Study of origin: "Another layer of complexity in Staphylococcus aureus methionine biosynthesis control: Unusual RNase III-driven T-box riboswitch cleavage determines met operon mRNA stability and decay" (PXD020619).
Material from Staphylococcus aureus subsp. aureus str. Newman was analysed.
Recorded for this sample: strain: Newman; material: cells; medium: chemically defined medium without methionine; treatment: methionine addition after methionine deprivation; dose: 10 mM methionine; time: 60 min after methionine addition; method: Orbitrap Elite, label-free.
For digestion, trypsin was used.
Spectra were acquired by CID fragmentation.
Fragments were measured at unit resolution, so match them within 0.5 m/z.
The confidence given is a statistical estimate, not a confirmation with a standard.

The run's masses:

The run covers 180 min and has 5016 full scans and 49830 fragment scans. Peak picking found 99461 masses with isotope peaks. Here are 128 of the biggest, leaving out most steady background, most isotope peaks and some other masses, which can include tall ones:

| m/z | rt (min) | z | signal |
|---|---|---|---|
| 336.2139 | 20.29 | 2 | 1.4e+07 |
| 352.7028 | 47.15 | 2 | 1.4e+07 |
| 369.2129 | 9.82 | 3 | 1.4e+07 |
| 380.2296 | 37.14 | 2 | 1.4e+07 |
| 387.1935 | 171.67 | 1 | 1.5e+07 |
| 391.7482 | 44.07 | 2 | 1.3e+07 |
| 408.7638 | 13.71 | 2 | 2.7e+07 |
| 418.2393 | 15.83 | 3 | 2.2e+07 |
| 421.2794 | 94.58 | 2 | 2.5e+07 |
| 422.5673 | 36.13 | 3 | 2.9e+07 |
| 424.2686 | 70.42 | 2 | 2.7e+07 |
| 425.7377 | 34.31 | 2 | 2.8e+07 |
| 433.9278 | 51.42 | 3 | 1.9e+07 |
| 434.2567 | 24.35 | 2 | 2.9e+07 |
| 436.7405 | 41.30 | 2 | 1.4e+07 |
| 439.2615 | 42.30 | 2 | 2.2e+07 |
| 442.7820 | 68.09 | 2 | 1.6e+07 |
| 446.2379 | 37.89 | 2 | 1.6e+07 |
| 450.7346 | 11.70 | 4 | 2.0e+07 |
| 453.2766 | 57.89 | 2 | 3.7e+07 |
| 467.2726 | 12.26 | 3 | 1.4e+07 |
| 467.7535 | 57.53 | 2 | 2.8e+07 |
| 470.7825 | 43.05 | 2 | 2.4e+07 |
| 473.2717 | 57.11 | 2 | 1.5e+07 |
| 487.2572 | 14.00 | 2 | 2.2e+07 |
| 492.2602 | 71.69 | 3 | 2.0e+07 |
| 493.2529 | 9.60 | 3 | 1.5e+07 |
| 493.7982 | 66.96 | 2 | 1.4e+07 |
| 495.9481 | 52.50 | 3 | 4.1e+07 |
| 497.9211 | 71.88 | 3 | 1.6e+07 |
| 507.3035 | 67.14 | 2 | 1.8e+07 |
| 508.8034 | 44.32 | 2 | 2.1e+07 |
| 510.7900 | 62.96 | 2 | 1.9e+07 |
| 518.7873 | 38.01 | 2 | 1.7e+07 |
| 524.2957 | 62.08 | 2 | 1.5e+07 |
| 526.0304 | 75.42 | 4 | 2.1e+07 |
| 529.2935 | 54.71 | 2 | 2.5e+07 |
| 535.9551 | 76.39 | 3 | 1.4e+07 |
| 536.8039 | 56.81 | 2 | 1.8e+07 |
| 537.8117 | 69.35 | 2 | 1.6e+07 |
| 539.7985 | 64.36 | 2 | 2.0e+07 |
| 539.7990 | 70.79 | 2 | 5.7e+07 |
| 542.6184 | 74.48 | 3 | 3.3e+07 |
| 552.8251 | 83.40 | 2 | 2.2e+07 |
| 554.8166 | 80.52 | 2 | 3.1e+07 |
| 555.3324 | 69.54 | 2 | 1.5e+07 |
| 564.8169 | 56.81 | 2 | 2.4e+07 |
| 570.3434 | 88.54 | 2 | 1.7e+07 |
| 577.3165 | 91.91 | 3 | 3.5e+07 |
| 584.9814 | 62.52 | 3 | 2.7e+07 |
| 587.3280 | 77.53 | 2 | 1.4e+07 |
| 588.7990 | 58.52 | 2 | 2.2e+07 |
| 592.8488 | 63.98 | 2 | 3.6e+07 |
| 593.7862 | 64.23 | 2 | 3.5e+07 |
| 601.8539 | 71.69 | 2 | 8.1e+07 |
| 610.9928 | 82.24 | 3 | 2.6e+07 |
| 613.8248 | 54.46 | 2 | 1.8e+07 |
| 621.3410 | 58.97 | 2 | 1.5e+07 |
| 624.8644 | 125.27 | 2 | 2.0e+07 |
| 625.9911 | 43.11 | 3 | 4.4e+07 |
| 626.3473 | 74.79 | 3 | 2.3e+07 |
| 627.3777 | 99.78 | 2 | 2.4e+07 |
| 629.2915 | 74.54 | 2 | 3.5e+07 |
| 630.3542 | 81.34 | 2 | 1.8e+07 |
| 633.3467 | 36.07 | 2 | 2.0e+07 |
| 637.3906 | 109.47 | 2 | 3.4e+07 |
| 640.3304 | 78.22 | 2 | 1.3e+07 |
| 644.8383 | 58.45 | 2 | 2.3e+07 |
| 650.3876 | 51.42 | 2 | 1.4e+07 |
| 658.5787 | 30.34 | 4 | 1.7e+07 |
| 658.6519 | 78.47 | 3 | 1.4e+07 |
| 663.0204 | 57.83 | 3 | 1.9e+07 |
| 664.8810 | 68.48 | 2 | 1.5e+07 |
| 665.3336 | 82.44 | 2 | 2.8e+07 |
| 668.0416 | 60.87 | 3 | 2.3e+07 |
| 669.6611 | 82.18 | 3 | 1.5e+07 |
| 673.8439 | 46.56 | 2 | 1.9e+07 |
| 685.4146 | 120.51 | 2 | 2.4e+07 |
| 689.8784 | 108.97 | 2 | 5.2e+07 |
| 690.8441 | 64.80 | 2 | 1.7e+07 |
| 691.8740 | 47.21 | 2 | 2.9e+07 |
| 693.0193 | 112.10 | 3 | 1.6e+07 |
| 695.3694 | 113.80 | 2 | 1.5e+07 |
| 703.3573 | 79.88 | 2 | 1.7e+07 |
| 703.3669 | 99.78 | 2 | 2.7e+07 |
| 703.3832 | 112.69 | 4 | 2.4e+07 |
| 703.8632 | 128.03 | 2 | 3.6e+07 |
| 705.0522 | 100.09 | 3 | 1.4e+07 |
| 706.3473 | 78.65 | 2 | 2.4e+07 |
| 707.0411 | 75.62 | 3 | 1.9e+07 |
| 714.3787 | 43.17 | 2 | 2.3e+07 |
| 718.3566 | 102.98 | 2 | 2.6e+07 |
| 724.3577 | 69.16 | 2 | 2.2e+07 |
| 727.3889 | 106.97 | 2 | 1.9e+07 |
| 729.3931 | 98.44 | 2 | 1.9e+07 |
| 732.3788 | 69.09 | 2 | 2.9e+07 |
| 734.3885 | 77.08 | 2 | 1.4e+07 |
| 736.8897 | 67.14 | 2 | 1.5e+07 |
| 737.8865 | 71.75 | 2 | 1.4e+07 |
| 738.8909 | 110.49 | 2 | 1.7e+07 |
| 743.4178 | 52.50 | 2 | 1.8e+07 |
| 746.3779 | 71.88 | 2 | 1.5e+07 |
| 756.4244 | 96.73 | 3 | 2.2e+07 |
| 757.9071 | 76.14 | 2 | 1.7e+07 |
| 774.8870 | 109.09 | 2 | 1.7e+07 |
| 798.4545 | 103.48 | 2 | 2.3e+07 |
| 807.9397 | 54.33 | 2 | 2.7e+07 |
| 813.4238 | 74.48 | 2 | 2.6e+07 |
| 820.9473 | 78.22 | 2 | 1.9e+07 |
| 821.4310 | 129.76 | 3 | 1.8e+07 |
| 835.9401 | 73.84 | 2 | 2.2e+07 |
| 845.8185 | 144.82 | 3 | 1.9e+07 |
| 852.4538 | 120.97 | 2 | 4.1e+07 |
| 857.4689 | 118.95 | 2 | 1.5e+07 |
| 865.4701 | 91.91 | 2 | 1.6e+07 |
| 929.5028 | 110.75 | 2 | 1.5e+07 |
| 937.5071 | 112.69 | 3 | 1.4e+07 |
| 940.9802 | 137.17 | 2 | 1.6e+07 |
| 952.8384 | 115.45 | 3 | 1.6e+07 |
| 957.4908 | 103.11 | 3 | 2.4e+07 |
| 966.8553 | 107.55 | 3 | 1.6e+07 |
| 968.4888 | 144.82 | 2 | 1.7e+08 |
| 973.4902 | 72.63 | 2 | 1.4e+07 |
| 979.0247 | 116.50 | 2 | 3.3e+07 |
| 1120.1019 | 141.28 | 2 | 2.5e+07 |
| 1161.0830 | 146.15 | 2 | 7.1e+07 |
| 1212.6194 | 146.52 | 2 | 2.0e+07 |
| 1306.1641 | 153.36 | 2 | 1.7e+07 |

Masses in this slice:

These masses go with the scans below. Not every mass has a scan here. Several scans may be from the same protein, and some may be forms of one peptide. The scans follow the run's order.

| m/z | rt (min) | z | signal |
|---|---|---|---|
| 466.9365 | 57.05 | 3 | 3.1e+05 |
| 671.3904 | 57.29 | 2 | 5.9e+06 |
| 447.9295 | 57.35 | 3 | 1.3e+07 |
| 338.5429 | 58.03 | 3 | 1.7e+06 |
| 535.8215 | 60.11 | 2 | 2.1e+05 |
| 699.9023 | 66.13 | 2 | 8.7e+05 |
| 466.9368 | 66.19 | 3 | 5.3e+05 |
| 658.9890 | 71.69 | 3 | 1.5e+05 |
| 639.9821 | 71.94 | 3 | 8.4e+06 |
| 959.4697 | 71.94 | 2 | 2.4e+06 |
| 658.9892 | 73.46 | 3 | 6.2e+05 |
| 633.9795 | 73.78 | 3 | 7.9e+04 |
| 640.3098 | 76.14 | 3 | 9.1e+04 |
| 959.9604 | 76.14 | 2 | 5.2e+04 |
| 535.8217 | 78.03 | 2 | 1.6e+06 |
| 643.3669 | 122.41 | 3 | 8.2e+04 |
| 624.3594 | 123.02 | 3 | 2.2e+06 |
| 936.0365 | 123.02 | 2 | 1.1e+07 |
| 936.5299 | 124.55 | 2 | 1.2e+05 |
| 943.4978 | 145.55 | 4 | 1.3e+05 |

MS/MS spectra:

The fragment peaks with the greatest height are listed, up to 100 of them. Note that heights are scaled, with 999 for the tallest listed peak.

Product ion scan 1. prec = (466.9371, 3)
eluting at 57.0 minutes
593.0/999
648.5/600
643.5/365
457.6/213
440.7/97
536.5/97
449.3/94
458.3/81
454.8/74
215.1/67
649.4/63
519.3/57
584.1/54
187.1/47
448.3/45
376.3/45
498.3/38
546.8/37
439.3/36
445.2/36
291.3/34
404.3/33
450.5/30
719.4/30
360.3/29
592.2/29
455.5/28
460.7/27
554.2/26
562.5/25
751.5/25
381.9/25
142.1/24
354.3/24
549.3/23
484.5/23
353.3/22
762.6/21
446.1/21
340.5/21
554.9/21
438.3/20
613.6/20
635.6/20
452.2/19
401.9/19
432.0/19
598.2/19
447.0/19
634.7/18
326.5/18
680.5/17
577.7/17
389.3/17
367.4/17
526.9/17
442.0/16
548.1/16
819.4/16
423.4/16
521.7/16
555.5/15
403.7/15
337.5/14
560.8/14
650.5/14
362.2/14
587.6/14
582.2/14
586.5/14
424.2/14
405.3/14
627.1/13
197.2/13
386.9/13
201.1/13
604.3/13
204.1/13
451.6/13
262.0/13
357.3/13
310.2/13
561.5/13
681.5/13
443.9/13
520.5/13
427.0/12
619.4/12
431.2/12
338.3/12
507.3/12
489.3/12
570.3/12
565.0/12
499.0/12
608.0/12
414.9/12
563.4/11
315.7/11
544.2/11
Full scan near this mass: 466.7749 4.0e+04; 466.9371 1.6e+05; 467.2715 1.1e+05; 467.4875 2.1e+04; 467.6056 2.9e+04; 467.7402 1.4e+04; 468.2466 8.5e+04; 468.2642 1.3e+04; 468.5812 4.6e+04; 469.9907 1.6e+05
Sequence: unknown

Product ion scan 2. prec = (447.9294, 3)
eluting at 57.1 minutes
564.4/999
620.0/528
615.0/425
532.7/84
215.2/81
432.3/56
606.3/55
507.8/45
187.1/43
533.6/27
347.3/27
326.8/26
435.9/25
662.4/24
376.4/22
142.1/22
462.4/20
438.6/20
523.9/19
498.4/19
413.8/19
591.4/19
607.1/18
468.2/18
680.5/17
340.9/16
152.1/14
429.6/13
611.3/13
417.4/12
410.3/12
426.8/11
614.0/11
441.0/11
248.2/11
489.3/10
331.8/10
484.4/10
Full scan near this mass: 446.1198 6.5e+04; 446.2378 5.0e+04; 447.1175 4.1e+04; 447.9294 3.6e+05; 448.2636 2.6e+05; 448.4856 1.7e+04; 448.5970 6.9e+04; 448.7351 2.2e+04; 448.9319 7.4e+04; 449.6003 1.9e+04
Sequence: LTLRPVAEDLSK
Conf.: 99%
Source protein: Phosphoglycerate kinase (pgk, A6QF82)
Identified fragments: 187.1: a2, 215.2: b2, 347.3: y3, 376.4: b7²⁺, 507.8: y9²⁺, 564.4: y10²⁺, 615.0: y11²⁺, 662.4: y6

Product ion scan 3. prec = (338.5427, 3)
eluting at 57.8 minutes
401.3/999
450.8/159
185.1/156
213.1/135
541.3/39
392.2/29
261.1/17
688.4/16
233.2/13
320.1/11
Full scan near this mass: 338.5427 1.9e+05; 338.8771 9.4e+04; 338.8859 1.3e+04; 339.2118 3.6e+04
Sequence: IVLFSHLGK
Conf.: 99%
Source protein: Phosphoglycerate kinase (pgk, A6QF82)
Identified fragments: 185.1: a2, 213.1: b2, 392.2: y7-H2O²⁺, 401.3: y7²⁺, 450.8: y8²⁺, 541.3: y5, 688.4: y6

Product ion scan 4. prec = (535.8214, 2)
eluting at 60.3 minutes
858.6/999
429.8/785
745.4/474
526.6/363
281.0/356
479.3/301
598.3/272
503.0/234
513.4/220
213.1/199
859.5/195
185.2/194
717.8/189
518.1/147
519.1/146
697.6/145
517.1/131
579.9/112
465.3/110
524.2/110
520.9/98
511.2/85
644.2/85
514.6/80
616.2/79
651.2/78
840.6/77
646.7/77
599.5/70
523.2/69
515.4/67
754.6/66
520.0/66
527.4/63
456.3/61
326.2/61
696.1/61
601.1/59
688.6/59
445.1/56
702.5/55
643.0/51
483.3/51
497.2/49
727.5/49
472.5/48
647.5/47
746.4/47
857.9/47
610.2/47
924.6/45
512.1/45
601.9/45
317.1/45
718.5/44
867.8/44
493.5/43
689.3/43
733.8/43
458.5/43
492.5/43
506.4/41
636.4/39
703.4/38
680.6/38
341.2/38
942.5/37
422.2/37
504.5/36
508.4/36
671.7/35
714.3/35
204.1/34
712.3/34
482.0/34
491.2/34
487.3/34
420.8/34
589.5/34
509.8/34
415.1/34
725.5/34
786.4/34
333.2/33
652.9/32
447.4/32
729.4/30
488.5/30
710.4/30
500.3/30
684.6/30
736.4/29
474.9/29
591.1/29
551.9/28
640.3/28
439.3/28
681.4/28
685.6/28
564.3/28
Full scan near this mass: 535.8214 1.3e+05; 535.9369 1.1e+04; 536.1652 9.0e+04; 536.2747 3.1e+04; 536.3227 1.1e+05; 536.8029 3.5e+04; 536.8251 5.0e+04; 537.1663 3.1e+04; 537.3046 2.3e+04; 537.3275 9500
Against scan 3, this peptide measures about 57.02 Da heavier. The peaks in common include that scan's b2. Moved by the same mass, divided by the ion's charge: that scan's y5 to 598.3, y6 to 745.4, y7²⁺ to 429.8, y8²⁺ to 479.3.
Sequence: IVLFSH(cam)LGK
Conf.: 90%
Source protein: Phosphoglycerate kinase (pgk, A6QF82)
Identified fragments: 185.2: a2, 204.1: y2, 213.1: b2, 317.1: y3, 326.2: b3, 429.8: y7²⁺, 479.3: y8²⁺, 511.2: y4, 526.6: prec-H2O²⁺, 598.3: y5, 599.5: y5 iso1, 736.4: b6-H2O, 745.4: y6, 746.4: y6 iso1, 754.6: b6, 858.6: y7, 859.5: y7 iso1, 924.6: b8

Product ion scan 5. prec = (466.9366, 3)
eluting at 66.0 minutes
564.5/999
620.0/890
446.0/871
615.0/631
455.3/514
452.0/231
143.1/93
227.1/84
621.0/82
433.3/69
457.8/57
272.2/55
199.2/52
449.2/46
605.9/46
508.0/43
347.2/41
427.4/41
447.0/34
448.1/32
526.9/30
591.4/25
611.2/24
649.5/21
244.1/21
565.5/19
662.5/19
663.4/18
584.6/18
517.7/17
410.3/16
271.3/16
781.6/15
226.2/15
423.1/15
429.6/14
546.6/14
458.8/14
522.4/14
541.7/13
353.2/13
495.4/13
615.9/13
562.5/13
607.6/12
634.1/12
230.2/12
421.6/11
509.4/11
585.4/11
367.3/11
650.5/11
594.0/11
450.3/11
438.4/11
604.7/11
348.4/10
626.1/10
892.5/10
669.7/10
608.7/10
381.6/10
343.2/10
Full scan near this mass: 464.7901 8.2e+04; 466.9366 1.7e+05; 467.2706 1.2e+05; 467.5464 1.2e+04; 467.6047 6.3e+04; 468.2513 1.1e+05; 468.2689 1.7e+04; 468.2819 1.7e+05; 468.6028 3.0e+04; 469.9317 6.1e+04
Compared with scan 2, the neutral mass is about 57.02 Da heavier. The peaks in common include that scan's y3, y9²⁺, y10²⁺ and y11²⁺. Shifted by that mass: scan 2's b2 to 272.2.
Sequence: (cam)-LTLRPVAEDLSK
Conf.: 85%
Source protein: Phosphoglycerate kinase (pgk, A6QF82)
Identified fragments: 143.1: a1, 244.1: a2, 272.2: b2, 347.2: y3, 508.0: y9²⁺, 526.9: b9²⁺, 564.5: y10²⁺, 591.4: y5, 605.9: y11-H2O²⁺, 615.0: y11²⁺

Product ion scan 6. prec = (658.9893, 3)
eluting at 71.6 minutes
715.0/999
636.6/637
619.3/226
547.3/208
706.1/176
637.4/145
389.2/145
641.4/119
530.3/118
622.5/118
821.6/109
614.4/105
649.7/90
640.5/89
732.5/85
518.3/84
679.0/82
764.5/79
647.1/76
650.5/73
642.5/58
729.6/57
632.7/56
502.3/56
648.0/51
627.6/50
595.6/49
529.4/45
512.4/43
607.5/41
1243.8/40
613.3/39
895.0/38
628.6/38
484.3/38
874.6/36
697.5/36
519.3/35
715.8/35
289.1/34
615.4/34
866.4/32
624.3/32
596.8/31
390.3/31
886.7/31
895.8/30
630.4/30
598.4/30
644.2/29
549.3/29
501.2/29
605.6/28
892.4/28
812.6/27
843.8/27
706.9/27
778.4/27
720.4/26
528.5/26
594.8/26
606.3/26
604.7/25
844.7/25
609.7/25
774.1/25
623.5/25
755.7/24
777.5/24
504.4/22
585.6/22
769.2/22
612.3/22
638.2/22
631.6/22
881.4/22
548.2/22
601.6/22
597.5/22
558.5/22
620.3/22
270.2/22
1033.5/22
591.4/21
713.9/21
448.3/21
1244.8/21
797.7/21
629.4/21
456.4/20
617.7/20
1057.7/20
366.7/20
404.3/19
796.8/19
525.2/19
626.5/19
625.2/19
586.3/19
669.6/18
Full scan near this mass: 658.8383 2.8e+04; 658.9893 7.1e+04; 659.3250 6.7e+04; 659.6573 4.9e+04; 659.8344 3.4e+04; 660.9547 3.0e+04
Sequence: ADFNVPLK(cam)DGEITNDNR
Conf.: 70%
Lower-ranked matches: ADFNVPLKD(cam)GEITNDNR 10%; ADFNVPLKDGE(cam)ITNDNR 5%
These differ only in where the modification sits.
Source protein: Phosphoglycerate kinase (pgk, A6QF82)
Identified fragments (top candidate): 289.1: y2, 404.3: y3, 448.3: b4, 518.3: y4, 519.3: y4 iso1, 530.3: b5-NH3, 547.3: b5, 548.2: b5 iso1, 619.3: y5, 620.3: y5 iso1, 622.5: b11²⁺, 679.0: b12²⁺, 706.1: y12-H2O²⁺, 715.0: y12²⁺, 732.5: y6, 821.6: y14²⁺, 1033.5: y9, 1057.7: b9, 1243.8: b11, 1244.8: b11 iso1

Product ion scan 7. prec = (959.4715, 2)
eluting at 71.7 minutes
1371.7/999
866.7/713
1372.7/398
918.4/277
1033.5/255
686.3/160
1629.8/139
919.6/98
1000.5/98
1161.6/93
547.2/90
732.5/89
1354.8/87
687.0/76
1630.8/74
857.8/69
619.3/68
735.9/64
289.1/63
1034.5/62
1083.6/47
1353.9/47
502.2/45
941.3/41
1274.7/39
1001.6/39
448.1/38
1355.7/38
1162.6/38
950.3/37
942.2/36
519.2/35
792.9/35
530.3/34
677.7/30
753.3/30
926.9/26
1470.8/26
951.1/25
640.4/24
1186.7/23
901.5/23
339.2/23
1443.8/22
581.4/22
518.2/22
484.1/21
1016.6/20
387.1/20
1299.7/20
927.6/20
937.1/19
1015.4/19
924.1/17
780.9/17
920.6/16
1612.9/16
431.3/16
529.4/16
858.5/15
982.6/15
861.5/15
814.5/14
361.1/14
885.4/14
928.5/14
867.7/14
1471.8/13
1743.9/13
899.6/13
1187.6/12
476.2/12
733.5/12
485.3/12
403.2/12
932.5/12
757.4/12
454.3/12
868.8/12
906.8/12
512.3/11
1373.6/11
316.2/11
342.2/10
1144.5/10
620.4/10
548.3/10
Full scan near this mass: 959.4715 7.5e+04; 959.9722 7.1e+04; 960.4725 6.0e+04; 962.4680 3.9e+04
Sequence: ADFNVPLKDGEITNDNR
Conf.: 99%
Source protein: Phosphoglycerate kinase (pgk, A6QF82)
Identified fragments: 289.1: y2, 387.1: y3-NH3, 448.1: b4, 518.2: y4, 519.2: a5, 530.3: b5-NH3, 547.2: b5, 548.3: b5 iso1, 581.4: y10²⁺, 619.3: y5, 620.4: y5 iso1, 686.3: y12²⁺, 732.5: y6, 733.5: y6 iso1, 735.9: y13²⁺, 792.9: y14²⁺, 866.7: y15²⁺, 901.5: y8-NH3, 918.4: y8, 919.6: y8 iso1, 1000.5: b9, 1001.6: b9 iso1, 1016.6: y9-NH3, 1033.5: y9, 1034.5: y9 iso1, 1161.6: y10, 1162.6: y10 iso1, 1186.7: b11, 1187.6: b11 iso1, 1274.7: y11, 1299.7: b12, 1354.8: y12-NH3, 1355.7: y12-NH3 iso1, 1371.7: y12, 1372.7: y12 iso1, 1470.8: y13, 1471.8: y13 iso1, 1629.8: b15, 1630.8: b15 iso1

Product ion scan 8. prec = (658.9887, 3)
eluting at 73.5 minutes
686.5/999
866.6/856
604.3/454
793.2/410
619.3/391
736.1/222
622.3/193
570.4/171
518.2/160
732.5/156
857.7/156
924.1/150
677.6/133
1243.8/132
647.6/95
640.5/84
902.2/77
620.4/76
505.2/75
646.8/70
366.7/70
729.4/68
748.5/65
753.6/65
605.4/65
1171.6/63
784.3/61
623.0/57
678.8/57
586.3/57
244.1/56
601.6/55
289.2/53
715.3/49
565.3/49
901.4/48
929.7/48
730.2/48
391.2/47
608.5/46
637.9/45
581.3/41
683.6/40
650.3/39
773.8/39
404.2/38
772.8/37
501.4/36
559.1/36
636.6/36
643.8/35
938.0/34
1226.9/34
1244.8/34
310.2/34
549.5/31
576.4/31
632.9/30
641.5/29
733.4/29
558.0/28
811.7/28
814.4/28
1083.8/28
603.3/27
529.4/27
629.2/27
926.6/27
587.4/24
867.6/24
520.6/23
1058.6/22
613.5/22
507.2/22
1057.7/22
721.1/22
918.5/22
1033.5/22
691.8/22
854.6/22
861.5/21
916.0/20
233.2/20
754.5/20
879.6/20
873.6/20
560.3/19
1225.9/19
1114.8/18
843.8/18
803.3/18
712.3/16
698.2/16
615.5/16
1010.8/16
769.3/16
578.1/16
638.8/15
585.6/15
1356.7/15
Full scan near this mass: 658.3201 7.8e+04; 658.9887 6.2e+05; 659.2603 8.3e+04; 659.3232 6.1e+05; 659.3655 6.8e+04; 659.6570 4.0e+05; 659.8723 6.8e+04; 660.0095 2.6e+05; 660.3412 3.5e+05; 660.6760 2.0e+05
Against scan 7, this peptide measures about 57.02 Da heavier. Recurring here: scan 7's y6, y8, y9, y10²⁺, y12²⁺, y13²⁺, y14²⁺ and y15²⁺. Moved by the same mass: that scan's b4 to 505.2, b5 to 604.3, b9 to 1057.7, b11 to 1243.8, b12 to 1356.7.
Sequence: (cam)-ADFNVPLKDGEITNDNR
Conf.: 70%
Source protein: Phosphoglycerate kinase (pgk, A6QF82), if the peptide is right
Identified fragments: 244.1: b2, 289.2: y2, 391.2: b3, 404.2: y3, 505.2: b4, 518.2: y4, 558.0: b10²⁺, 581.3: y10²⁺, 586.3: b5-H2O, 587.4: b5-H2O iso1, 604.3: b5, 605.4: b5 iso1, 619.3: y5, 620.4: y5 iso1, 622.3: b11²⁺, 637.9: y11²⁺, 677.6: y12-H2O²⁺, 686.5: y12²⁺, 729.4: b13²⁺, 732.5: y6, 733.4: y6 iso1, 736.1: y13²⁺, 793.2: y14²⁺, 814.4: b7, 857.7: y15-H2O²⁺, 861.5: y7, 866.6: y15²⁺, 918.5: y8, 924.1: y16²⁺, 1033.5: y9, 1057.7: b9, 1243.8: b11, 1244.8: b11 iso1, 1356.7: b12

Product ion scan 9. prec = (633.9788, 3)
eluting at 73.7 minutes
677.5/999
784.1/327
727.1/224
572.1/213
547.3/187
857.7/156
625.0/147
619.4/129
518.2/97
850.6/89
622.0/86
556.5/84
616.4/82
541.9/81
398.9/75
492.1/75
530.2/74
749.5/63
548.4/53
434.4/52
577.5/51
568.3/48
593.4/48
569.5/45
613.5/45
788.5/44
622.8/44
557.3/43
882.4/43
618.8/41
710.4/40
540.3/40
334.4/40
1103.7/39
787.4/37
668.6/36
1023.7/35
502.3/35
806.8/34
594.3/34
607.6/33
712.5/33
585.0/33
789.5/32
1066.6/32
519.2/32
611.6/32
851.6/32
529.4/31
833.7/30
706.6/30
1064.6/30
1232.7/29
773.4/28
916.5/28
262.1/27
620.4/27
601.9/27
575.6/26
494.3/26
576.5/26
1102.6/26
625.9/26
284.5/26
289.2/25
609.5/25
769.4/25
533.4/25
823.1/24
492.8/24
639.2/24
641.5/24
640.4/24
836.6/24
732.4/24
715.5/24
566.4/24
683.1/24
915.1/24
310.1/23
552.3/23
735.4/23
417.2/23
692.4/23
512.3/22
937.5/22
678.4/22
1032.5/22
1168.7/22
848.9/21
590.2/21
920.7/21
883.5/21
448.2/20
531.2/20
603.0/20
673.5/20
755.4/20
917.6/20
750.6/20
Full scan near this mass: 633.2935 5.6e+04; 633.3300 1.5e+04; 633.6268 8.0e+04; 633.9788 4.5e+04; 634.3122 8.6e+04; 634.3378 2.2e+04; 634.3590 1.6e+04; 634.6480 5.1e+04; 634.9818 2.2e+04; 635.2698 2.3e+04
Against scan 7, the neutral mass is about 18.01 Da lighter. The peaks in common include scan 7's b4, b5, y2, y4, y5 and y6. Shifted by that mass, divided by the ion's charge: that scan's b11 to 1168.7, y12²⁺ to 677.5, y13²⁺ to 727.1, y14²⁺ to 784.1, y15²⁺ to 857.7.
Sequence: ADFNVPLKDGE(-h2o)ITNDNR
Conf.: 60%
Lower-ranked matches: ADFNVPLKD(-h2o)GEITNDNR 25%
These differ only in where the modification sits.
Source protein: Phosphoglycerate kinase (pgk, A6QF82)
Identified fragments (top candidate): 289.2: y2, 448.2: b4, 518.2: y4, 519.2: y4 iso1, 547.3: b5, 548.4: b5 iso1, 572.1: y15³⁺ or y10²⁺, 616.4: a6, 619.4: y5, 620.4: y5 iso1, 677.5: y12²⁺, 727.1: y13²⁺, 732.4: y6, 784.1: y14²⁺, 857.7: y15²⁺, 1168.7: b11

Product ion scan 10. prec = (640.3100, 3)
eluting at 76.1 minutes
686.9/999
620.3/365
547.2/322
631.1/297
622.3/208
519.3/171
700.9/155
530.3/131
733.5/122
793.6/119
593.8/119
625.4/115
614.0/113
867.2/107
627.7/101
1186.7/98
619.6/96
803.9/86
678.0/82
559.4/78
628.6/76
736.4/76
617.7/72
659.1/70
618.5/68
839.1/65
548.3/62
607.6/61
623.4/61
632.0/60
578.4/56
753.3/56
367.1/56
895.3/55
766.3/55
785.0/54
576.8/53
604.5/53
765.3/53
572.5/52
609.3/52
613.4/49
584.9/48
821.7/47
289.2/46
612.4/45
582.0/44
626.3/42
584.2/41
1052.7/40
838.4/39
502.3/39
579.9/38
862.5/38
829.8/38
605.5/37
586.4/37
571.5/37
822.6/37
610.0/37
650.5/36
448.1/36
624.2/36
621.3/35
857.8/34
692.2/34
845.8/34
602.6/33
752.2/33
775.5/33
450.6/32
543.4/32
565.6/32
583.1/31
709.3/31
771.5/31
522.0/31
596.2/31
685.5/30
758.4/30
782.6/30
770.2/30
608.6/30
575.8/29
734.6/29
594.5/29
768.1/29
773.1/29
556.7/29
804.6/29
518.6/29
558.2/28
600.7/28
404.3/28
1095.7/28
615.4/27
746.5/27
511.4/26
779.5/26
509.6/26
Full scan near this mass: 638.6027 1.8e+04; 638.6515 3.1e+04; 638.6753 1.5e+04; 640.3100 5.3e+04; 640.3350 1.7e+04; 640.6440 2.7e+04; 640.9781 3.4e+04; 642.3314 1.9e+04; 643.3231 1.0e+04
Against scan 7, the neutral mass is about 0.98 Da heavier. The peaks in common include scan 7's b5, b11 and y2.
Sequence: ADFNVPLKDGEITN(deam)DNR
Conf.: 95%
Source protein: Phosphoglycerate kinase (pgk, A6QF82)
Identified fragments: 289.2: y2, 404.3: y3, 519.3: y4, 530.3: b5-NH3, 547.2: b5, 548.3: b5 iso1, 593.8: b11²⁺, 620.3: y5, 621.3: y5 iso1, 678.0: y12-H2O²⁺, 686.9: y12²⁺, 700.9: b13²⁺, 733.5: y6, 734.6: y6 iso1, 793.6: y14²⁺, 862.5: y7, 867.2: y15²⁺, 1186.7: b11

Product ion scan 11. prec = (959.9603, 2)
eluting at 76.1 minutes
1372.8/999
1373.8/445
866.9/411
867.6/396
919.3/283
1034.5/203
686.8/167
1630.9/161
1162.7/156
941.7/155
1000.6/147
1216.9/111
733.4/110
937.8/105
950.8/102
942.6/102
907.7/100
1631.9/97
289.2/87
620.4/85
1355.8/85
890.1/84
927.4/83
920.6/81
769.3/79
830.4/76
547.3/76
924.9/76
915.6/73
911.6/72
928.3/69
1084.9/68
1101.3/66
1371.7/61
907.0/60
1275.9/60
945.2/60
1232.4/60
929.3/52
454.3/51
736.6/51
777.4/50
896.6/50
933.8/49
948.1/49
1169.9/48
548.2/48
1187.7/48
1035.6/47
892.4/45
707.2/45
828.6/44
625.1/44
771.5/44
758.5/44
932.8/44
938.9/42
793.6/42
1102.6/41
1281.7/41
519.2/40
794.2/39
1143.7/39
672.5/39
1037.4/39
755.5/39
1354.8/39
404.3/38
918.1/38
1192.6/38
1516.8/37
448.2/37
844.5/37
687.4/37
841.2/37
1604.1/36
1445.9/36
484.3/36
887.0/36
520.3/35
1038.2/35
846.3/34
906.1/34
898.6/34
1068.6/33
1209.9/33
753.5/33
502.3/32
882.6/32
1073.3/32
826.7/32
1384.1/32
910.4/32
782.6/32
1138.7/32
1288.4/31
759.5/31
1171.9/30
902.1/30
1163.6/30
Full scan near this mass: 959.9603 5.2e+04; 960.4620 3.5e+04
Same neutral mass as scan 10, in a different charge state and at about the same time. Recurring here: that scan's b5, y2, y3, y4, y5, y6, y12²⁺ and y15²⁺.
Sequence: ADFNVPLKDGEITN(deam)DNR
Conf.: 98%
Source protein: Phosphoglycerate kinase (pgk, A6QF82)
Identified fragments: 289.2: y2, 404.3: y3, 448.2: b4, 502.3: y4-NH3, 519.2: y4, 547.3: b5, 620.4: y5, 686.8: y12²⁺, 733.4: y6, 844.5: y7-H2O, 866.9: y15²⁺, 919.3: y8, 950.8: prec-H2O²⁺, 1000.6: b9, 1034.5: y9, 1035.6: y9 iso1, 1162.7: y10, 1163.6: y10 iso1, 1281.7: b12-H2O, 1354.8: y12-H2O, 1372.8: y12, 1373.8: y12 iso1, 1630.9: b15, 1631.9: b15 iso1

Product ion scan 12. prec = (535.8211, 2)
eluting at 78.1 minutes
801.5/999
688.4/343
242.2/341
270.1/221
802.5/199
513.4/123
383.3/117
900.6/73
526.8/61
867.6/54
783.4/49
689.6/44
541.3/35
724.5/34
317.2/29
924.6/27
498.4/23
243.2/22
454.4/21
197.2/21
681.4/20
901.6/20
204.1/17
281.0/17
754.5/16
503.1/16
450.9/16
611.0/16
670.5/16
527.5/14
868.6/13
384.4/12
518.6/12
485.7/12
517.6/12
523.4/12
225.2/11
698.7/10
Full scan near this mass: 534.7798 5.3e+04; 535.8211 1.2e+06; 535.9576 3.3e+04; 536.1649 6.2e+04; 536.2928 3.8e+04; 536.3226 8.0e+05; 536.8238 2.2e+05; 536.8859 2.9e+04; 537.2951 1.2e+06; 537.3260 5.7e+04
Same precursor as scan 4, but 18 min later. A modification may sit on another residue here, which would move the fragments between the two sites. The peaks in common include that scan's b6, b8 and y3.
Sequence: (cam)-IVLFSHLGK
Conf.: 80%
Source protein: Phosphoglycerate kinase (pgk, A6QF82), if the peptide is right
Identified fragments: 242.2: a2, 270.1: b2, 317.2: y3, 383.3: b3, 384.4: b3 iso1, 454.4: y4, 513.4: b4-NH3, 526.8: prec-H2O²⁺, 541.3: y5, 688.4: y6, 689.6: y6 iso1, 754.5: b6, 783.4: y7-H2O, 801.5: y7, 802.5: y7 iso1, 867.6: b7, 868.6: b7 iso1, 900.6: y8, 901.6: y8 iso1, 924.6: b8

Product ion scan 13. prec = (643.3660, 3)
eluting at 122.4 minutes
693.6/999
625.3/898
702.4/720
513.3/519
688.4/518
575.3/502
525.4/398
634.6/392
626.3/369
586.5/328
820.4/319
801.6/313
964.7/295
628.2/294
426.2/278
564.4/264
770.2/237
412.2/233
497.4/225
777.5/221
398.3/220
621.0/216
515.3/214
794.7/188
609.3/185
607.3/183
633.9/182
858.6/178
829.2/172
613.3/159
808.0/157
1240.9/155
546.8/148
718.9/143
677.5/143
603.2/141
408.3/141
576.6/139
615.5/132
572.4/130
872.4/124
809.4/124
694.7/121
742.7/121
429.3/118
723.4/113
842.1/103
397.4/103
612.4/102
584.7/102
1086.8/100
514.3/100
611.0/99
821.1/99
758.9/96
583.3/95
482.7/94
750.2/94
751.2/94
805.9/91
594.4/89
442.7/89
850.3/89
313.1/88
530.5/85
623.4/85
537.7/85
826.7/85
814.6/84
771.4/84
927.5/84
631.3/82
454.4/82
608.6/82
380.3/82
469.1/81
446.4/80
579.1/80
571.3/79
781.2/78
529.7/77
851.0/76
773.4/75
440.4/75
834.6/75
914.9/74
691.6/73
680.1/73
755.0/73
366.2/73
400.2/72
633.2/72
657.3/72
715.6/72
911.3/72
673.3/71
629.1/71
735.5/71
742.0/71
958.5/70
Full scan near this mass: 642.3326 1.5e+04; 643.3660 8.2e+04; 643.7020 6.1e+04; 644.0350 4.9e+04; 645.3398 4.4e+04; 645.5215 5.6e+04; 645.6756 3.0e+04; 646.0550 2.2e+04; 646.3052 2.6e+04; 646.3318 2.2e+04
Sequence: IVQALPTIQYIIEQGGK(cam)
Conf.: 65%
Source protein: Phosphoglycerate kinase (pgk, A6QF82), if the peptide is right
Identified fragments: 412.2: b4, 429.3: y4-NH3, 446.4: y4, 482.7: y8²⁺ or b9²⁺, 497.4: a5, 525.4: b5, 546.8: y9²⁺, 564.4: b10²⁺, 575.3: y5, 594.4: a6 or y10-H2O²⁺, 621.0: b11²⁺, 677.5: b12²⁺, 688.4: y6, 693.6: y12-H2O²⁺, 702.4: y12²⁺, 742.0: b13²⁺, 758.9: y13²⁺, 794.7: y14²⁺, 801.6: y7, 834.6: b15²⁺, 858.6: y15²⁺, 964.7: b9 or y8

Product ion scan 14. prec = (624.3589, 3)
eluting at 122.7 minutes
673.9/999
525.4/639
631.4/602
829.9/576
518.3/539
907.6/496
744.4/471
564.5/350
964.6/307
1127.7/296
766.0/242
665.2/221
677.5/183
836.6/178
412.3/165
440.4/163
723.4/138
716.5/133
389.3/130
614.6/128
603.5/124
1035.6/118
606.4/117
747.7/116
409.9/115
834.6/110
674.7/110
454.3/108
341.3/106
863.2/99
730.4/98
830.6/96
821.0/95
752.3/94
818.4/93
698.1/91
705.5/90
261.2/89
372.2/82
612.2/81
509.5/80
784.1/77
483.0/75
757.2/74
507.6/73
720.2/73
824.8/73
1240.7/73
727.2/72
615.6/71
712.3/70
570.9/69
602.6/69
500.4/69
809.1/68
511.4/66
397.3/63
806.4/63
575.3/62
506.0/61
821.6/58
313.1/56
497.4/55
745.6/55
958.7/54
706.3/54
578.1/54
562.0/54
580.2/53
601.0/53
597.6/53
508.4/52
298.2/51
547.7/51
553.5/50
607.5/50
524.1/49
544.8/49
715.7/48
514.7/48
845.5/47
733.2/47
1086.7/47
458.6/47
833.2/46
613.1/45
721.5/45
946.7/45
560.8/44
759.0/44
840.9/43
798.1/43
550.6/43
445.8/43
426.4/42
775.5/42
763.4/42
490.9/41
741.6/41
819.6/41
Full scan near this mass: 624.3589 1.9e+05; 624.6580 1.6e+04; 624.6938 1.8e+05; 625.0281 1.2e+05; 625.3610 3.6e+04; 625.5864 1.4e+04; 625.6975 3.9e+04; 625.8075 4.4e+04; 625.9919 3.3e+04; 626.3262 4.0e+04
Sequence: IVQALPTIQYIIEQGGK
Conf.: 99%
Source protein: Phosphoglycerate kinase (pgk, A6QF82)
Identified fragments: 261.2: y3, 341.3: b3, 372.2: y4-NH3, 389.3: y4, 409.9: b8-H2O²⁺, 412.3: b4, 454.3: y8²⁺, 509.5: y9-H2O²⁺, 518.3: y5, 525.4: b5, 564.5: b10²⁺, 631.4: y6, 665.2: y12-H2O²⁺, 673.9: y12²⁺, 677.5: b12²⁺, 705.5: b7-H2O, 723.4: b7, 730.4: y13²⁺, 744.4: y7, 745.6: y7 iso1, 766.0: y14²⁺, 821.0: y15-H2O²⁺, 829.9: y15²⁺, 834.6: b15²⁺, 836.6: b8, 863.2: b16²⁺, 907.6: y8, 964.6: b9, 1035.6: y9, 1127.7: b10, 1240.7: b11

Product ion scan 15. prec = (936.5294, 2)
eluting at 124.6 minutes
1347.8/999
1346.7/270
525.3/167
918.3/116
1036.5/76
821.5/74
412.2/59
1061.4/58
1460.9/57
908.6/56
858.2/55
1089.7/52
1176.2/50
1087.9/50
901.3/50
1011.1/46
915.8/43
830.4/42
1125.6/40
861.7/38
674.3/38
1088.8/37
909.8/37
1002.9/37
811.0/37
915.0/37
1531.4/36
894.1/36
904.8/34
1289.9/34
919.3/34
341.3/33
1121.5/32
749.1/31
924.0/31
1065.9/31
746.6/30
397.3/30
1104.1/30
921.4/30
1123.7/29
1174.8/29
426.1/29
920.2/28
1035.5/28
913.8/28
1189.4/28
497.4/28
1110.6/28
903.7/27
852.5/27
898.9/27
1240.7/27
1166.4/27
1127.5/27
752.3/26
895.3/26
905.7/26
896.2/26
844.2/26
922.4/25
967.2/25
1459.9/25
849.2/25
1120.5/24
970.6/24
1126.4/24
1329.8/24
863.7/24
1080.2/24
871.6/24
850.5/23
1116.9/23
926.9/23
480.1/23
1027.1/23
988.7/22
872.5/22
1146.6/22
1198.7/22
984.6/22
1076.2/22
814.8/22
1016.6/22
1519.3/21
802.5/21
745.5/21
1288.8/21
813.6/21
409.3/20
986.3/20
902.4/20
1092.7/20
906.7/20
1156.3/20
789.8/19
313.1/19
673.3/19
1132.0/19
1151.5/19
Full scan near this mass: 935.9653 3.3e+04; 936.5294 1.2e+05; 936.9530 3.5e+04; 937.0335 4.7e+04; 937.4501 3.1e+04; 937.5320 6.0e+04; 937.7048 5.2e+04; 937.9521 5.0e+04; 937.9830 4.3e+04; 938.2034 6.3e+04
Compared with scan 14, the neutral mass is about 0.99 Da heavier. Recurring here: that scan's b3, b4, b5 and b11.
Sequence: IVQALPTIQYIIEQ(deam)GGK
Conf.: 90%
Source protein: Phosphoglycerate kinase (pgk, A6QF82)
Identified fragments: 341.3: b3, 412.2: b4, 497.4: a5, 525.3: b5, 745.5: y7, 908.6: y8, 1036.5: y9, 1110.6: b10-NH3, 1240.7: b11, 1329.8: y12-H2O, 1347.8: y12, 1460.9: y13

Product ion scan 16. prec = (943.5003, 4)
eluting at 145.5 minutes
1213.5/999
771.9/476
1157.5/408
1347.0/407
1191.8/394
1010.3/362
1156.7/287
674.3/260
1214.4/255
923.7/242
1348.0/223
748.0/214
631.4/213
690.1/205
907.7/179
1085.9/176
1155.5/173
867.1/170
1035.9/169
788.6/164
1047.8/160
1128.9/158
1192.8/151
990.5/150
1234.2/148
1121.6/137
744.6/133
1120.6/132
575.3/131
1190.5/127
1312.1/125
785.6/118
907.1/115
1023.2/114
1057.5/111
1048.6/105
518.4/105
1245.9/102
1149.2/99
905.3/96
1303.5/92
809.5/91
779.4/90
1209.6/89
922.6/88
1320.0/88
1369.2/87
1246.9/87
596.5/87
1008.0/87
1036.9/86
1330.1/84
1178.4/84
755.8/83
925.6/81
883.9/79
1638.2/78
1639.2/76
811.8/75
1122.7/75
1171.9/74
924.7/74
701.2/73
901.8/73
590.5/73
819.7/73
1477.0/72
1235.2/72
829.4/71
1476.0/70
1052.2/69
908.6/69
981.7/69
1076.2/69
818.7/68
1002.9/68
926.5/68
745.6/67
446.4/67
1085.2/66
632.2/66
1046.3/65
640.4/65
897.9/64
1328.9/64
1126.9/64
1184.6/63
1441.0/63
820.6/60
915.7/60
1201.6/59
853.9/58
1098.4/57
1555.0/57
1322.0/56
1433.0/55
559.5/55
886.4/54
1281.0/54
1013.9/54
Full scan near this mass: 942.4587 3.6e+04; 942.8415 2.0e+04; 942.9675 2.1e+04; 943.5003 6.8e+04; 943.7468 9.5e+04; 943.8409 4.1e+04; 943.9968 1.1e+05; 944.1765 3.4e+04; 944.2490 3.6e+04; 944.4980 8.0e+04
Sequence: ADFN(deam)VPLKDGEITNDNRIVQALPTIQYIIEQGGK
Conf.: 30%
Lower-ranked matches: ADFNVPLKDGEITNDNRIVQALPTIQYIIEQGGK as its M+1 isotope 20%; ADFNVPLKDGEITNDN(deam)RIVQALPTIQYIIEQGGK 15%; ADFNVPLKDGEITN(deam)DNRIVQALPTIQYIIEQGGK 10%
Source protein: Phosphoglycerate kinase (pgk, A6QF82), if the peptide is right
Identified fragments (top candidate): 518.4: y5, 631.4: y6, 632.2: y6 iso1, 674.3: y12²⁺, 744.6: y7, 745.6: y7 iso1, 771.9: b21³⁺, 809.5: b22³⁺, 907.7: y8, 908.6: y8 iso1, 1010.3: b27³⁺, 1035.9: y9, 1036.9: y9 iso1, 1057.5: b19²⁺, 1128.9: y20²⁺, 1156.7: b21²⁺, 1213.5: b22²⁺, 1303.5: b24-H2O²⁺, 1328.9: y12-H2O, 1347.0: y12, 1348.0: y12 iso1, 1369.2: b25²⁺, 1433.0: b26²⁺

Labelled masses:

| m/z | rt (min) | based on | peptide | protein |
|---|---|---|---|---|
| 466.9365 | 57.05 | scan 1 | unassigned | - |
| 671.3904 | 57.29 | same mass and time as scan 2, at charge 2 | LTLRPVAEDLSK | pgk |
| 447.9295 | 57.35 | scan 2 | LTLRPVAEDLSK | pgk |
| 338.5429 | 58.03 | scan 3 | IVLFSHLGK | pgk |
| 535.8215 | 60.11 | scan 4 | IVLFSH(cam)LGK | pgk |
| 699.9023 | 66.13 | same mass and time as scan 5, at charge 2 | (cam)-LTLRPVAEDLSK | pgk |
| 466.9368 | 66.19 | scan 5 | (cam)-LTLRPVAEDLSK | pgk |
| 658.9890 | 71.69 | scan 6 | ADFNVPLK(cam)DGEITNDNR (site uncertain) | pgk |
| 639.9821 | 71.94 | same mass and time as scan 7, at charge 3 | ADFNVPLKDGEITNDNR | pgk |
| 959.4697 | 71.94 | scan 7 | ADFNVPLKDGEITNDNR | pgk |
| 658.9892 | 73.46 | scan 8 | (cam)-ADFNVPLKDGEITNDNR (uncertain) | pgk, if the peptide is right |
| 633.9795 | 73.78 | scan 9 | ADFNVPLKDGE(-h2o)ITNDNR (site uncertain) | pgk |
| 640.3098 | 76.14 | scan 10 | ADFNVPLKDGEITN(deam)DNR | pgk |
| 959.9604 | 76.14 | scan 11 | ADFNVPLKDGEITN(deam)DNR | pgk |
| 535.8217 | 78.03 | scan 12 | (cam)-IVLFSHLGK (uncertain) | pgk, if the peptide is right |
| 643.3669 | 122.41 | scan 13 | IVQALPTIQYIIEQGGK(cam) (uncertain) | pgk, if the peptide is right |
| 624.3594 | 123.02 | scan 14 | IVQALPTIQYIIEQGGK | pgk |
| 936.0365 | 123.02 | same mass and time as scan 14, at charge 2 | IVQALPTIQYIIEQGGK | pgk |
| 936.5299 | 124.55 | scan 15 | IVQALPTIQYIIEQ(deam)GGK | pgk |
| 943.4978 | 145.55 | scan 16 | ADFN(deam)VPLKDGEITNDNRIVQALPTIQYIIEQGGK (only a guess) | pgk, if the peptide is right |

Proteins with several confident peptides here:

- Scans 2, 3, 4, 5, 6, 7, 9, 10, 11, 14 and 15: 4 peptides of Phosphoglycerate kinase (pgk, A6QF82). These scans cover residues 20-62 and 72-83 of its 396 residues. Scans 8, 12, 13 and 16 may belong here too.